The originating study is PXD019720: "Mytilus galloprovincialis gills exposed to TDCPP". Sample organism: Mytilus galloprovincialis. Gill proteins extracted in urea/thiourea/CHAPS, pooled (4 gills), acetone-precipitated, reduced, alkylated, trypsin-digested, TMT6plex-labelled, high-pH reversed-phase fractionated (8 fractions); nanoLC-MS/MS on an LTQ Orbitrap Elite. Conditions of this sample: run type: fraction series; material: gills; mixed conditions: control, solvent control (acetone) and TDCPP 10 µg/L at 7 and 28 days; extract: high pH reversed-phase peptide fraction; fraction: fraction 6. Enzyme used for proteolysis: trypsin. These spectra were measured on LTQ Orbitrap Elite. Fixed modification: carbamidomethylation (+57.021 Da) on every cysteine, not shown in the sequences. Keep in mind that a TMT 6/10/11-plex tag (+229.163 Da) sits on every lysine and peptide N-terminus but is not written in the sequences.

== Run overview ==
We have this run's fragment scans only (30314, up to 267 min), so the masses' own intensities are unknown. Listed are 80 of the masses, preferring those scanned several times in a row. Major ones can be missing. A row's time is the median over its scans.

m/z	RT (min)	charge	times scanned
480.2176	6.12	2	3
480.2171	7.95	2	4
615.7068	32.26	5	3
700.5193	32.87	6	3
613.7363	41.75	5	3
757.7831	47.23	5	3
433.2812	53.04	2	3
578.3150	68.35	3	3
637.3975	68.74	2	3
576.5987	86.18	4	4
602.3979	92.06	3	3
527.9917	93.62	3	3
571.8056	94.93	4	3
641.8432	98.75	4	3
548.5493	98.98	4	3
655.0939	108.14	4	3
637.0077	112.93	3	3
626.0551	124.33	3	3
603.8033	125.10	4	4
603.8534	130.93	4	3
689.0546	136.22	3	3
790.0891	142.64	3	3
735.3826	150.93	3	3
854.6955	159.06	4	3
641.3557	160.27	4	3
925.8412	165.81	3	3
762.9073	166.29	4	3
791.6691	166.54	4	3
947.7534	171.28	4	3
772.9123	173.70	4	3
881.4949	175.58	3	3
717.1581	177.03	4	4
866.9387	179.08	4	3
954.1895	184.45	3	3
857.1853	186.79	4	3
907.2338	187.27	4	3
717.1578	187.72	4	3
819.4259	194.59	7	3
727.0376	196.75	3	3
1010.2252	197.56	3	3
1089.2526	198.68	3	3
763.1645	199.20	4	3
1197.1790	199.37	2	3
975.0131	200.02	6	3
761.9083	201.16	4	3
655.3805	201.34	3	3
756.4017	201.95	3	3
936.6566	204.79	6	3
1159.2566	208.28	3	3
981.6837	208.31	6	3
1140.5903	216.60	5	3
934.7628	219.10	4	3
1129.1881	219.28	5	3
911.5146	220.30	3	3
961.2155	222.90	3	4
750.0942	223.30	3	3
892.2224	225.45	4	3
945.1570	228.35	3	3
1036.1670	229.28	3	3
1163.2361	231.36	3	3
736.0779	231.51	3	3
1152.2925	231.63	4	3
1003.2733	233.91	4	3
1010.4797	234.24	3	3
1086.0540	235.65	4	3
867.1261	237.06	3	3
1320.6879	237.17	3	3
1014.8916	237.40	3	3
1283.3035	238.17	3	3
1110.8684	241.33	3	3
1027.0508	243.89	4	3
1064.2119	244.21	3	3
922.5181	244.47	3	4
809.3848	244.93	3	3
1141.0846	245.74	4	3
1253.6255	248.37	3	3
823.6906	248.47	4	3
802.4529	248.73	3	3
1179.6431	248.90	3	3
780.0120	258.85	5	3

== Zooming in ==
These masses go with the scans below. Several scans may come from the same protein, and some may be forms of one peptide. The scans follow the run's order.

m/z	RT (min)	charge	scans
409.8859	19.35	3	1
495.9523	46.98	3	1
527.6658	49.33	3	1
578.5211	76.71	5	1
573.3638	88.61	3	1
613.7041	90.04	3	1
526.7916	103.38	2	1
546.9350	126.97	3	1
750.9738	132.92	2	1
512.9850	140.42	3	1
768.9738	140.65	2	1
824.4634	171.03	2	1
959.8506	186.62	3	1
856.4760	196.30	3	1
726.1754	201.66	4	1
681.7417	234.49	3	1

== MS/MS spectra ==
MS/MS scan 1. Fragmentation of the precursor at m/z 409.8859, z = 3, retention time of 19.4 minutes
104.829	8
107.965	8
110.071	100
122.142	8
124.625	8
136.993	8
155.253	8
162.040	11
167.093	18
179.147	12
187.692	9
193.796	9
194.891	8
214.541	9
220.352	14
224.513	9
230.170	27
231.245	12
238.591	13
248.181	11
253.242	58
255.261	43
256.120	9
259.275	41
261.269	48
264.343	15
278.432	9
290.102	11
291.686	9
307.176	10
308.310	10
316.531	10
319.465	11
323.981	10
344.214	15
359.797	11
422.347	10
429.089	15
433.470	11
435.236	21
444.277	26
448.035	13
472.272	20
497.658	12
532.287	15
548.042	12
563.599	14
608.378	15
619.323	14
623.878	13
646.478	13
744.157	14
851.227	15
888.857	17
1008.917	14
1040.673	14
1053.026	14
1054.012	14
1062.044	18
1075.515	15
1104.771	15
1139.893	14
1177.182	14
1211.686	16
Suggested sequence: NQHSPPYR, probability 0.99
Protein: Peroxidase (MGAL_10B059459, A0A8B6GSJ9)
Peak labels:
435.236,y3 +PYR
532.287,y4 +P
619.323,y5 +S
344.214,b1 +N
472.272,b2 +Q
444.277,a2
110.071,imm H
230.170,cleaved tag

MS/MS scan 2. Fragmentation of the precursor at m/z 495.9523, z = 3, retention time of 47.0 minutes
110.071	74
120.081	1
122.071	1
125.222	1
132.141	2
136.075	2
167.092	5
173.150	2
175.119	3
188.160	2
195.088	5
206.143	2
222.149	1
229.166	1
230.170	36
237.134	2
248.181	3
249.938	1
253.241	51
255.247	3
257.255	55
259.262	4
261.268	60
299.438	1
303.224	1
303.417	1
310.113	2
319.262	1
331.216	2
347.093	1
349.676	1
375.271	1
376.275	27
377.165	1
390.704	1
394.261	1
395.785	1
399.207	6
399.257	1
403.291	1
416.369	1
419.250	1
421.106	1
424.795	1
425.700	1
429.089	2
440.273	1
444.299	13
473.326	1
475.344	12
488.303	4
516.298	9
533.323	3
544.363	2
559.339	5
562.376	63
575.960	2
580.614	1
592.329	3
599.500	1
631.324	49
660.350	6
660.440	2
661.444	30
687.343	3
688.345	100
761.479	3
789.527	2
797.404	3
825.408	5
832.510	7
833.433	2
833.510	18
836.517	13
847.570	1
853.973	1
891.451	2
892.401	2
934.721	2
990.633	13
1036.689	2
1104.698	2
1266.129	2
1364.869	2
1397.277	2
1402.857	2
Suggested sequence: TGGADGHVSVK, probability 0.99
Protein: Solute carrier family 8 (Sodium/calcium exchanger) (MGAL_10B082457, A0A8B6D9R4)
Peak labels:
376.275,y1 +K
475.344,y2 +V
562.376,y3 +S
661.444,y4 +V
331.216,b1 +T
516.298,b4 +GGA
631.324,b5 +D
688.345,b6 +G
825.408,b7 +H
544.363,y3-H2O
303.224,a1
488.303,a4
660.350,a6
797.404,a7
167.092,int(GH-CO)
195.088,int(GH)
237.134,int(HV)
310.113,int(DGH)
110.071,imm H
230.170,cleaved tag

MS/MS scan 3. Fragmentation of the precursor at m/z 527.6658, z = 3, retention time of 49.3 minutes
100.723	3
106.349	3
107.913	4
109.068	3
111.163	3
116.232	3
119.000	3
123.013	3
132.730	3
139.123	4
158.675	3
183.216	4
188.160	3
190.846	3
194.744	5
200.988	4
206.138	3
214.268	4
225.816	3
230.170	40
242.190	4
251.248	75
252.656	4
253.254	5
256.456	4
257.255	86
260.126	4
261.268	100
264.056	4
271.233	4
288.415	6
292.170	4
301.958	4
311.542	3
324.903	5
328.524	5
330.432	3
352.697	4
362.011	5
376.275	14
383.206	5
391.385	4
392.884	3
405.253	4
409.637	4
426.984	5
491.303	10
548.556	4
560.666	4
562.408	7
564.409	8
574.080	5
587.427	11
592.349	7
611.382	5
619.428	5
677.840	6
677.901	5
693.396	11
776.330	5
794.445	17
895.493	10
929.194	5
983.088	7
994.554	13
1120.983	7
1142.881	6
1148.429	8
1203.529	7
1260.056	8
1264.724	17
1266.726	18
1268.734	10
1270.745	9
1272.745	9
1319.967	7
Suggested sequence: KVTTTTDK, probability 0.90
Protein: Isoleucine--tRNA ligase, cytoplasmic (MGAL_10B019699, A0A8B6DZ60)
Peak labels:
376.275,y1 +K
491.303,y2 +D
592.349,y3 +T
693.396,y4 +T
794.445,y5 +T
895.493,y6 +T
994.554,y7 +V
587.427,b1 +K
230.170,cleaved tag

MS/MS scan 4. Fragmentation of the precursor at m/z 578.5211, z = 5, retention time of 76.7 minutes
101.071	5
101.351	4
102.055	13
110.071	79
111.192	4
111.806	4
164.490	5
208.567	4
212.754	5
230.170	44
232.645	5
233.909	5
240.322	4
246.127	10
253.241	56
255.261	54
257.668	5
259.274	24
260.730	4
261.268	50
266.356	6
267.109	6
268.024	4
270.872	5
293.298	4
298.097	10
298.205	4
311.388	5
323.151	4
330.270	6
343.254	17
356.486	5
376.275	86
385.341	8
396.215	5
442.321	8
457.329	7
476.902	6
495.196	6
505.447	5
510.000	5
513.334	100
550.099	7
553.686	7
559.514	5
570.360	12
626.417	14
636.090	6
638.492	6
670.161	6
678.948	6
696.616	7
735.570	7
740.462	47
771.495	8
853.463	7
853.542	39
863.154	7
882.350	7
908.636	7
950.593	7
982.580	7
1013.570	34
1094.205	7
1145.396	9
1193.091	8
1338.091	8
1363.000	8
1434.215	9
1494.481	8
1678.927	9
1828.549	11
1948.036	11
Suggested sequence: LVKEPNNQGGNEHCINIHK, probability 0.99
Protein: C-type lectin domain-containing protein (MGAL_10B027282, A0A8B6EW47)
Peak labels:
376.275,y1 +K
513.334,y2 +H
626.417,y3 +I
740.462,y4 +N
853.542,y5 +I
1013.570,y6 +C
343.254,b1 +L
442.321,b2 +V
570.360,b6++
267.109,int(EH)
298.097,int(HC)
457.329,int(VK)
101.071,imm Q
102.055,imm E
110.071,imm H
230.170,cleaved tag

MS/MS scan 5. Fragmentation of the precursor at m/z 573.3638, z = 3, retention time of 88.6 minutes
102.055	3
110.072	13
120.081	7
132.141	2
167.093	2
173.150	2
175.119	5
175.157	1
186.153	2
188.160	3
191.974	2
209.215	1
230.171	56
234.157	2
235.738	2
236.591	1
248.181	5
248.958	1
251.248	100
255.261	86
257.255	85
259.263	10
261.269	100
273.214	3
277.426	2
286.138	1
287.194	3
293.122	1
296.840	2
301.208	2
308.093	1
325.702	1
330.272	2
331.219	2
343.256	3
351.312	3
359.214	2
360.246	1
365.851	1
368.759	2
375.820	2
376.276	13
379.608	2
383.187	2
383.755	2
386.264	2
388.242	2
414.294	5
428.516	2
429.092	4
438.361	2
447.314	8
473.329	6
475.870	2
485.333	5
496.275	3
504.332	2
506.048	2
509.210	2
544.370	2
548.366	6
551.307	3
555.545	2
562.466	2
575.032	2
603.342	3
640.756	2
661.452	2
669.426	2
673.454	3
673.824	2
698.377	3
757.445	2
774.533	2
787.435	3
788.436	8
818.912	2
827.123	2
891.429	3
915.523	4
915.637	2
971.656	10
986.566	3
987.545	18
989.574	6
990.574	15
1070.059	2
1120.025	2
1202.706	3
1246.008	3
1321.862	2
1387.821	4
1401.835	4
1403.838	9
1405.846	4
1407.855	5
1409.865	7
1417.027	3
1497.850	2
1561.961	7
Suggested sequence: GANKDLLTAK, probability 0.90
Protein: Ankyrin repeat domain-containing protein 40 (MGAL_10B088505, A0A8B6DCT4)
Peak labels:
376.276,y1 +K
447.314,y2 +A
548.366,y3 +T
661.452,y4 +L
331.219,y4++
774.533,y5 +L
287.194,b1 +G
230.171,cleaved tag

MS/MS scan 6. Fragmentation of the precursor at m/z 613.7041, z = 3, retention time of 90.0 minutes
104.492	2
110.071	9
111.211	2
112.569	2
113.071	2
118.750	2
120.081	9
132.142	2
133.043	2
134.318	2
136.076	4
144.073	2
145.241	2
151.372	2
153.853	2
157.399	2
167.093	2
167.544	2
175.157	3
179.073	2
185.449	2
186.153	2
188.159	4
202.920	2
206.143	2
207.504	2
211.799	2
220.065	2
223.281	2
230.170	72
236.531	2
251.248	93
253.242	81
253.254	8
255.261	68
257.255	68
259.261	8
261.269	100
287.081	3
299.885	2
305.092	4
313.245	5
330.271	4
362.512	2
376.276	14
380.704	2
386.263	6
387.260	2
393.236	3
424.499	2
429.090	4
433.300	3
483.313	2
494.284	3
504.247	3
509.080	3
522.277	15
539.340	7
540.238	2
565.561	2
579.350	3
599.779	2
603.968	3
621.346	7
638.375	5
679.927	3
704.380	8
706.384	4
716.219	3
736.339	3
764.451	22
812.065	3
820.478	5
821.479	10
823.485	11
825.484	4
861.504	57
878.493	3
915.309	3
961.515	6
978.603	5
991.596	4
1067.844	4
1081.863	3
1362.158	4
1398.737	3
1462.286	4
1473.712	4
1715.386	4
Suggested sequence: YEVKPPQYK, probability 0.99
Protein: Telomerase protein component 1 (MGAL_10B058065, A0A8B6GUY8)
Peak labels:
376.276,y1 +K
539.340,y2 +Y
764.451,y4 +PQ
861.504,y5 +P
393.236,b1 +Y
522.277,b2 +E
621.346,b3 +V
978.603,b4 +K
494.284,a2
136.076,imm Y
230.170,cleaved tag

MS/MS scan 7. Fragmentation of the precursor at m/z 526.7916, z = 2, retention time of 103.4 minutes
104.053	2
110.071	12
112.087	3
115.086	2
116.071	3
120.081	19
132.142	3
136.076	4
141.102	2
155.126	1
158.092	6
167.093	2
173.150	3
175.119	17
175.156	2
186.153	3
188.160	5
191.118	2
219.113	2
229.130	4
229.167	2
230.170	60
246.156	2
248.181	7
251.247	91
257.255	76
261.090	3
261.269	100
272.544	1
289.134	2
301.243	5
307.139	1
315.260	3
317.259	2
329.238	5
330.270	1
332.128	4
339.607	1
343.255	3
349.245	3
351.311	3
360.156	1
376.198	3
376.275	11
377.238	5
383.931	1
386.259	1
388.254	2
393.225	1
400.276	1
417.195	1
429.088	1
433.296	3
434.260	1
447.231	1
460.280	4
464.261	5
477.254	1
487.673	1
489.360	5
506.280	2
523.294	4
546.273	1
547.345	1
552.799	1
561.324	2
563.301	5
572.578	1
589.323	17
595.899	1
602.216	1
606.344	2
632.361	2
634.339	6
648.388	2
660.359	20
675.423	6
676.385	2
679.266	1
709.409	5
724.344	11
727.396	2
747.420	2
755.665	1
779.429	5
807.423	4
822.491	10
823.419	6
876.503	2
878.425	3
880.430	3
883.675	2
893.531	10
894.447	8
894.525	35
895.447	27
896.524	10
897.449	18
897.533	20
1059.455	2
Suggested sequence: VMEAFAR, probability 0.99
Protein: 2-oxoisovalerate dehydrogenase subunit alpha (MGAL_10B037925, A0A8B6FVV4)
Peak labels:
175.119,y1 +R
246.156,y2 +A
393.225,y3 +F
464.261,y4 +A
724.344,y6 +ME
329.238,b1 +V
460.280,b2 +M
589.323,b3 +E
660.359,b4 +A
807.423,b5 +F
158.092,y1-NH3
229.130,y2-NH3
376.198,y3-NH3
447.231,y4-NH3
301.243,a1
561.324,a3
632.361,a4
779.429,a5
104.053,imm M
112.087,imm R-NH3
120.081,imm F
230.170,cleaved tag

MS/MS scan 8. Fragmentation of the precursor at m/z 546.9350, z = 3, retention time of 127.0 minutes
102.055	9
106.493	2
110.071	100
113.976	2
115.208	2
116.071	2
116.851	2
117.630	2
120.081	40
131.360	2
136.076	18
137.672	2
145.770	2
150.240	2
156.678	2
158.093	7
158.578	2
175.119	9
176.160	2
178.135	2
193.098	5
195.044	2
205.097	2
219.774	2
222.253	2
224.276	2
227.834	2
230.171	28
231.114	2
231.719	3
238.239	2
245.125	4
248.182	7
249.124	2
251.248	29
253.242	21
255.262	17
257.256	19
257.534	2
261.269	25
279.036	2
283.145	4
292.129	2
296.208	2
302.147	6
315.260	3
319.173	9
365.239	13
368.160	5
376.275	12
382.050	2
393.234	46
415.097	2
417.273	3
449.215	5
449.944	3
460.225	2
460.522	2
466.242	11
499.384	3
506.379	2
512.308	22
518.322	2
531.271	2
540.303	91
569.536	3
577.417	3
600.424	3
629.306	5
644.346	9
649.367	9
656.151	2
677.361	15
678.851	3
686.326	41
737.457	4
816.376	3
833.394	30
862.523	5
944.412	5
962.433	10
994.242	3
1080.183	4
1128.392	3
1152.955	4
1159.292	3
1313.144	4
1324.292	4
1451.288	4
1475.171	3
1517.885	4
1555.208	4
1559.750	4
Suggested sequence: YFHEFGYFGSR, probability 0.99
Protein: Peroxidase (MGAL_10B059459, A0A8B6GSJ9)
Peak labels:
175.119,y1 +R
319.173,y3 +GS
466.242,y4 +F
629.306,y5 +Y
686.326,y6 +G
833.394,y7 +F
962.433,y8 +E
393.234,b1 +Y
540.303,b2 +F
677.361,b3 +H
158.093,y1-NH3
245.125,y2-NH3
302.147,y3-NH3
449.215,y4-NH3
816.376,y7-NH3
365.239,a1
512.308,a2
649.367,a3
205.097,int(FG)
292.129,int(FGS)
368.160,int(FGY)
102.055,imm E
110.071,imm H
120.081,imm F
136.076,imm Y
230.171,cleaved tag

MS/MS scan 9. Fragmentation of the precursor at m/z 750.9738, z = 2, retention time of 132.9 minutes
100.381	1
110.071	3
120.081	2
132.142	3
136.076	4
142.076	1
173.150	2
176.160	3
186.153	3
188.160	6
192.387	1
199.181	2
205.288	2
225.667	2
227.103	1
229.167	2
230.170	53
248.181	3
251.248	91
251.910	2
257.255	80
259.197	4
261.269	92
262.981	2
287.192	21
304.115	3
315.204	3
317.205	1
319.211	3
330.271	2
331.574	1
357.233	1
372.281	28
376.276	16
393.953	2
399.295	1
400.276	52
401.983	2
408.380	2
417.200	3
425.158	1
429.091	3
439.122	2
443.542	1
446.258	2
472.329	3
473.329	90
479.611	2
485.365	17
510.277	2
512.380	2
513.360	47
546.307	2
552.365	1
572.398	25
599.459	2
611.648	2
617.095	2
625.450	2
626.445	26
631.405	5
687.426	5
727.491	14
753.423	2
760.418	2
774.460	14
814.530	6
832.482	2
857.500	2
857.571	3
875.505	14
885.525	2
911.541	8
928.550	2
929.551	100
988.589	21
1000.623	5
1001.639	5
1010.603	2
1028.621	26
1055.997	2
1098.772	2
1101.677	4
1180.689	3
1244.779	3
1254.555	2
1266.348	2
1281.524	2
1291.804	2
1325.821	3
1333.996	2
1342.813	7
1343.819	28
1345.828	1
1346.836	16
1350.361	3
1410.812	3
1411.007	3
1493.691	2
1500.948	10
Suggested sequence: GLILTSDVPK, probability 0.99
Protein: Enoyl-CoA delta isomerase 1, mitochondrial (MGAL_10B027626, A0A8B6DKX6)
Peak labels:
376.276,y1 +K
473.329,y2 +P
572.398,y3 +V
687.426,y4 +D
774.460,y5 +S
875.505,y6 +T
988.589,y7 +L
1101.677,y8 +I
287.192,b1 +G
400.276,b2 +L
513.360,b3 +I
626.445,b4 +L
727.491,b5 +T
814.530,b6 +S
929.551,b7 +D
1028.621,b8 +V
857.500,y6-H2O
911.541,b7-H2O
1010.603,b8-H2O
259.197,a1
372.281,a2
485.365,a3
1000.623,a8
1500.948,precursor
304.115,int(TSD)
417.200,int(LTSD)
230.170,cleaved tag

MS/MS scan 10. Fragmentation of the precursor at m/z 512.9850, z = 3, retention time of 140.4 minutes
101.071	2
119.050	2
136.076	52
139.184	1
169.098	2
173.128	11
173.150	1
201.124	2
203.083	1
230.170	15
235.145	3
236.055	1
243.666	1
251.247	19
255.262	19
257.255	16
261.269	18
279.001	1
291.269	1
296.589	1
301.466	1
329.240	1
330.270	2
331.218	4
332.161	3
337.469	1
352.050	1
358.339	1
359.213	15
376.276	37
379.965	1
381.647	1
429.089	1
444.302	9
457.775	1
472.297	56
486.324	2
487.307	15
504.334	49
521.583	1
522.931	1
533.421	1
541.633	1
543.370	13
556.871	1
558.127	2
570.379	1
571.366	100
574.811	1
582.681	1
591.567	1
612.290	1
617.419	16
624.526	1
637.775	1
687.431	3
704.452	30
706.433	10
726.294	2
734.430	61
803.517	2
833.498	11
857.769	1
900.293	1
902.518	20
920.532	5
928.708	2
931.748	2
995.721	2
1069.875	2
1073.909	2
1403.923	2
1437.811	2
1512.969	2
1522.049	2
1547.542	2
Suggested sequence: ELVYVSLQK, probability 0.99
Protein: Uncharacterized protein (MGAL_10B059633, A0A8B6HTR7)
Peak labels:
376.276,y1 +K
504.334,y2 +Q
617.419,y3 +L
704.452,y4 +S
803.517,y5 +V
359.213,b1 +E
472.297,b2 +L
571.366,b3 +V
734.430,b4 +Y
833.498,b5 +V
920.532,b6 +S
486.324,y2-H2O
487.307,y2-NH3
687.431,y4-NH3
902.518,b6-H2O
331.218,a1
444.302,a2
543.370,a3
706.433,a4
173.128,int(SL-CO)
201.124,int(SL)
101.071,imm Q
136.076,imm Y
230.170,cleaved tag

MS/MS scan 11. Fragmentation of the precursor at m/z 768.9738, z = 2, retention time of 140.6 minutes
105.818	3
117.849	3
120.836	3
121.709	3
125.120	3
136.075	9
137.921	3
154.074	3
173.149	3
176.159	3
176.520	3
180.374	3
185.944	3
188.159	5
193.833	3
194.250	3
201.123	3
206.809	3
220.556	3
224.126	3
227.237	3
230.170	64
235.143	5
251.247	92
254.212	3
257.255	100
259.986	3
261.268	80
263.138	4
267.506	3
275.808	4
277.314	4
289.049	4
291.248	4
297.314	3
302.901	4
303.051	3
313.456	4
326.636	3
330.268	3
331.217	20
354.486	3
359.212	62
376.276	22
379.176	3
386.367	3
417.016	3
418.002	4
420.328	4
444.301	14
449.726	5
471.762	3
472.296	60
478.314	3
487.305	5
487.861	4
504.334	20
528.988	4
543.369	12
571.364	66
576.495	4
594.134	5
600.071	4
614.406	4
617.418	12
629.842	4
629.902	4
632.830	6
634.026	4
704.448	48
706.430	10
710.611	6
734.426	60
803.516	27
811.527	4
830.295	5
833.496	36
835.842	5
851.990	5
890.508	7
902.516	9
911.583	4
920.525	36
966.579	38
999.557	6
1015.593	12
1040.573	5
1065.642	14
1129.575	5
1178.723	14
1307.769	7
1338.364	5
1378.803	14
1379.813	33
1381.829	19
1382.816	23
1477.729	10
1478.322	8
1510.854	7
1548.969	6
The same neutral mass as scan 10, at another charge and at about the same time. The peaks in common include scan 10's b4, b5, b6, y1, y2, y3, y4 and y5.
Suggested sequence: ELVYVSLQK, probability 0.99
Protein: Uncharacterized protein (MGAL_10B059633, A0A8B6HTR7)
Peak labels:
376.276,y1 +K
504.334,y2 +Q
617.418,y3 +L
704.448,y4 +S
803.516,y5 +V
966.579,y6 +Y
1065.642,y7 +V
1178.723,y8 +L
359.212,b1 +E
472.296,b2 +L
571.364,b3 +V
734.426,b4 +Y
833.496,b5 +V
920.525,b6 +S
487.305,y2-NH3
902.516,b6-H2O
1015.593,b7-H2O
331.217,a1
444.301,a2
543.369,a3
706.430,a4
201.123,int(SL)
235.143,int(VY-CO)
263.138,int(VY)
136.075,imm Y
230.170,cleaved tag

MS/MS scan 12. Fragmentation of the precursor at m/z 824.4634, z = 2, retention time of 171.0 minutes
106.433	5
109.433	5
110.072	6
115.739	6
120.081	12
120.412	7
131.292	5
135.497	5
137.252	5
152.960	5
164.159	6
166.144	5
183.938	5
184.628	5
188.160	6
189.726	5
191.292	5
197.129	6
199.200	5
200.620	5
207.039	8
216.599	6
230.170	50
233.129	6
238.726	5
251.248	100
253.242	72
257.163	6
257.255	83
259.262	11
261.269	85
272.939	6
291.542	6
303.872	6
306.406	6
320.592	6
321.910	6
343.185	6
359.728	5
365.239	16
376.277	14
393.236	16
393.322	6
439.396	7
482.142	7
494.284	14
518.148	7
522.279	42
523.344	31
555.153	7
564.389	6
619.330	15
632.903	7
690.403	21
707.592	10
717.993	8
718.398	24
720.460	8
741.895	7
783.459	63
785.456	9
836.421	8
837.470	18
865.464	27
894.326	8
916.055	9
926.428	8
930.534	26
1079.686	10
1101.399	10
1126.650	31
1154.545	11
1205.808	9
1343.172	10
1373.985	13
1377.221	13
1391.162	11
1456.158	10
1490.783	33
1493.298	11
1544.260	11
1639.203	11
Suggested sequence: YEPVFPYFK, probability 0.99
Protein: Isoleucine--tRNA ligase, cytoplasmic (MGAL_10B019699, A0A8B6DZ60)
Peak labels:
376.277,y1 +K
523.344,y2 +F
783.459,y4 +PY
930.534,y5 +F
1126.650,y7 +PV
393.236,b1 +Y
522.279,b2 +E
619.330,b3 +P
718.398,b4 +V
865.464,b5 +F
365.239,a1
494.284,a2
690.403,a4
837.470,a5
120.081,imm F
230.170,cleaved tag

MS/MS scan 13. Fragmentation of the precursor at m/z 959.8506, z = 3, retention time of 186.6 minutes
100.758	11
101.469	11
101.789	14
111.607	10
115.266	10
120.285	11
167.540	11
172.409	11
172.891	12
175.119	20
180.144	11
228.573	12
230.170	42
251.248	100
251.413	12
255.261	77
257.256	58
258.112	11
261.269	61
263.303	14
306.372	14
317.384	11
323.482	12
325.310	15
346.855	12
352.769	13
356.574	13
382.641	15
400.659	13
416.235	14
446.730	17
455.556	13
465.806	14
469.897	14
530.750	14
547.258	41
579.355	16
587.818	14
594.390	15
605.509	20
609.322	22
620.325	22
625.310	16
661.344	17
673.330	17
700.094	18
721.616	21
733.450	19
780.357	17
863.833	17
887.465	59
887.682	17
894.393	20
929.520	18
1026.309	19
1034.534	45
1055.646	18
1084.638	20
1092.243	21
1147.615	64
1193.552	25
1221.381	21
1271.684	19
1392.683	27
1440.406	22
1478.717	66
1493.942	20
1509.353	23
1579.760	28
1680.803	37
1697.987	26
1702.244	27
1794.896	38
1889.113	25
Suggested sequence: GEKPVDLTTSEDLFNLLGGSGNR, probability 0.90
Protein: Ankyrin repeat domain-containing protein 40 (MGAL_10B088505, A0A8B6DCT4)
Peak labels:
175.119,y1 +R
547.258,y6
887.465,y9 +NLL
1034.534,y10 +F
1147.615,y11 +L
1478.717,y14 +SED
1579.760,y15 +T
1680.803,y16 +T
416.235,b2 +GE
1084.638,b6
230.170,cleaved tag

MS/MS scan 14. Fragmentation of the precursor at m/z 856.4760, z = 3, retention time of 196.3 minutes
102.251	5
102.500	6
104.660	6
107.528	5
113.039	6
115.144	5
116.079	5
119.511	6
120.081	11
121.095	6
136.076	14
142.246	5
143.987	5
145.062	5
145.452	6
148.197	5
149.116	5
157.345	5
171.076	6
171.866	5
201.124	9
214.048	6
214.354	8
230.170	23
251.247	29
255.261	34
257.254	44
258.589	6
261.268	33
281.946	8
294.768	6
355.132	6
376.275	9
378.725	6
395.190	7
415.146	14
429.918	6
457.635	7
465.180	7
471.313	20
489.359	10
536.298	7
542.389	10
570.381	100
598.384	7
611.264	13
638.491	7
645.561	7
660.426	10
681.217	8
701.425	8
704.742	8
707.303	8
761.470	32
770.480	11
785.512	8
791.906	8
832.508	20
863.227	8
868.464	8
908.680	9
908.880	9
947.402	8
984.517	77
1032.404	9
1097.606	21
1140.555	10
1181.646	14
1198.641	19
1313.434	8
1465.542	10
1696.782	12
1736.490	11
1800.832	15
Suggested sequence: AGLVPSDDITVFYQATGNLK, probability 0.99
Protein: Isoleucine--tRNA ligase, cytoplasmic (MGAL_10B019699, A0A8B6DZ60)
Peak labels:
376.275,y1 +K
489.359,y2 +L
660.426,y4 +GN
761.470,y5 +T
832.508,y6 +A
471.313,b3 +AGL
570.381,b4 +V
984.517,b8
1097.606,b9 +I
1198.641,b10 +T
542.389,a4
415.146,int(PSDD)
120.081,imm F
136.076,imm Y
230.170,cleaved tag

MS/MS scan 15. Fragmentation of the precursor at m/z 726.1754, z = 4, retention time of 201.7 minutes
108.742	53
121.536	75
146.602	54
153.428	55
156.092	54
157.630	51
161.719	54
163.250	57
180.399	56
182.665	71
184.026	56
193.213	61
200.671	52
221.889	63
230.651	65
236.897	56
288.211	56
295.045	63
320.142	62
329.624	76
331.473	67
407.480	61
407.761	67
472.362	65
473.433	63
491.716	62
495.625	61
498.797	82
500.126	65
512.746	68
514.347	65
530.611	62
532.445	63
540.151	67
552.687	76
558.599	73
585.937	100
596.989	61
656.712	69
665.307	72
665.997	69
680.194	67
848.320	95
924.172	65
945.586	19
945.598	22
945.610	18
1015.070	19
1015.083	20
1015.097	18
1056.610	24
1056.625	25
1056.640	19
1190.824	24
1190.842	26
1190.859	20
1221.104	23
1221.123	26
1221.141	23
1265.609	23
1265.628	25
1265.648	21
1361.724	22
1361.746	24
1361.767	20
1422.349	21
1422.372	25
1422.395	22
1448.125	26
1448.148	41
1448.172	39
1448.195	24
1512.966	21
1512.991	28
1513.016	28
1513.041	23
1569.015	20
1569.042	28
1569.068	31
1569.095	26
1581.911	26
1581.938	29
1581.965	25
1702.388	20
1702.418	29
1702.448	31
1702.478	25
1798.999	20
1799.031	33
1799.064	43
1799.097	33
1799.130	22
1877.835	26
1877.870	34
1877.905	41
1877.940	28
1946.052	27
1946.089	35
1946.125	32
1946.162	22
Suggested sequence: unassigned

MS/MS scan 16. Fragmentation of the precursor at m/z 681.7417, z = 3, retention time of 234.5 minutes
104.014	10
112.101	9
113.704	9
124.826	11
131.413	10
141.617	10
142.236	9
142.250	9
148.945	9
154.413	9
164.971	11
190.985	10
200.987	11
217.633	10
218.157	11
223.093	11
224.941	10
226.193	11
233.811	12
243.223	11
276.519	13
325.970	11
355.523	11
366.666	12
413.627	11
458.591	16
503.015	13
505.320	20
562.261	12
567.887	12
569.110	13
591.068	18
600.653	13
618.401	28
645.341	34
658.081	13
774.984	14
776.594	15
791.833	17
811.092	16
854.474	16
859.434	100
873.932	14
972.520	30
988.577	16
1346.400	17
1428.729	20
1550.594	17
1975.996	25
Suggested sequence: SVNDVDLIVGALLEK, probability 0.90
Protein: Peroxidase (MGAL_10B059459, A0A8B6GSJ9)
Peak labels:
505.320,y2 +EK
618.401,y3 +L
645.341,b4
859.434,b6 +VD
972.520,b7 +L

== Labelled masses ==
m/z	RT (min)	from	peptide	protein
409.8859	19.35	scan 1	NQHSPPYR	Peroxidase (A0A8B6GSJ9)
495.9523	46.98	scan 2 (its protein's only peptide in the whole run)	TGGADGHVSVK	Solute carrier family 8 (Sodium/calcium exchanger) (A0A8B6D9R4) (rests on one peptide)
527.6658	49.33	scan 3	KVTTTTDK	Isoleucine--tRNA ligase, cytoplasmic (A0A8B6DZ60)
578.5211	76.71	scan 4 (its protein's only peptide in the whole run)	LVKEPNNQGGNEHCINIHK	C-type lectin domain-containing protein (A0A8B6EW47) (rests on one peptide)
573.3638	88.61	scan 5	GANKDLLTAK	Ankyrin repeat domain-containing protein 40 (A0A8B6DCT4)
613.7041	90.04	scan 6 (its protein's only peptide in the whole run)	YEVKPPQYK	Telomerase protein component 1 (A0A8B6GUY8) (rests on one peptide)
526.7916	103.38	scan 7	VMEAFAR	2-oxoisovalerate dehydrogenase subunit alpha (A0A8B6FVV4)
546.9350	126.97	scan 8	YFHEFGYFGSR	Peroxidase (A0A8B6GSJ9)
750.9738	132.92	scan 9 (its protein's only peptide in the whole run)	GLILTSDVPK	Enoyl-CoA delta isomerase 1, mitochondrial (A0A8B6DKX6) (rests on one peptide)
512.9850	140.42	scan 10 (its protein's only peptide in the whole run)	ELVYVSLQK	Uncharacterized protein (A0A8B6HTR7) (rests on one peptide)
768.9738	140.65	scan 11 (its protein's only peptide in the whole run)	ELVYVSLQK	Uncharacterized protein (A0A8B6HTR7) (rests on one peptide)
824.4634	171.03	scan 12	YEPVFPYFK	Isoleucine--tRNA ligase, cytoplasmic (A0A8B6DZ60)
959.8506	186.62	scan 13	GEKPVDLTTSEDLFNLLGGSGNR	Ankyrin repeat domain-containing protein 40 (A0A8B6DCT4)
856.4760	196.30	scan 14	AGLVPSDDITVFYQATGNLK	Isoleucine--tRNA ligase, cytoplasmic (A0A8B6DZ60)
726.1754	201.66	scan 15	unlabelled	-
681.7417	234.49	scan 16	SVNDVDLIVGALLEK	Peroxidase (A0A8B6GSJ9)

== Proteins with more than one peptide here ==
- Scans 1, 8 and 16: 3 peptides of Peroxidase (MGAL_10B059459, A0A8B6GSJ9). These scans cover residues 181-188, 466-476 and 483-497 of its 611 residues.
- Scans 3, 12 and 14: 3 peptides of Isoleucine--tRNA ligase, cytoplasmic (MGAL_10B019699, A0A8B6DZ60). These scans cover residues 289-297, 877-884 and 1001-1020 of its 1274 residues.
- Scans 5 and 13: 2 peptides of Ankyrin repeat domain-containing protein 40 (MGAL_10B088505, A0A8B6DCT4). These scans cover residues 65-97 of its 273 residues.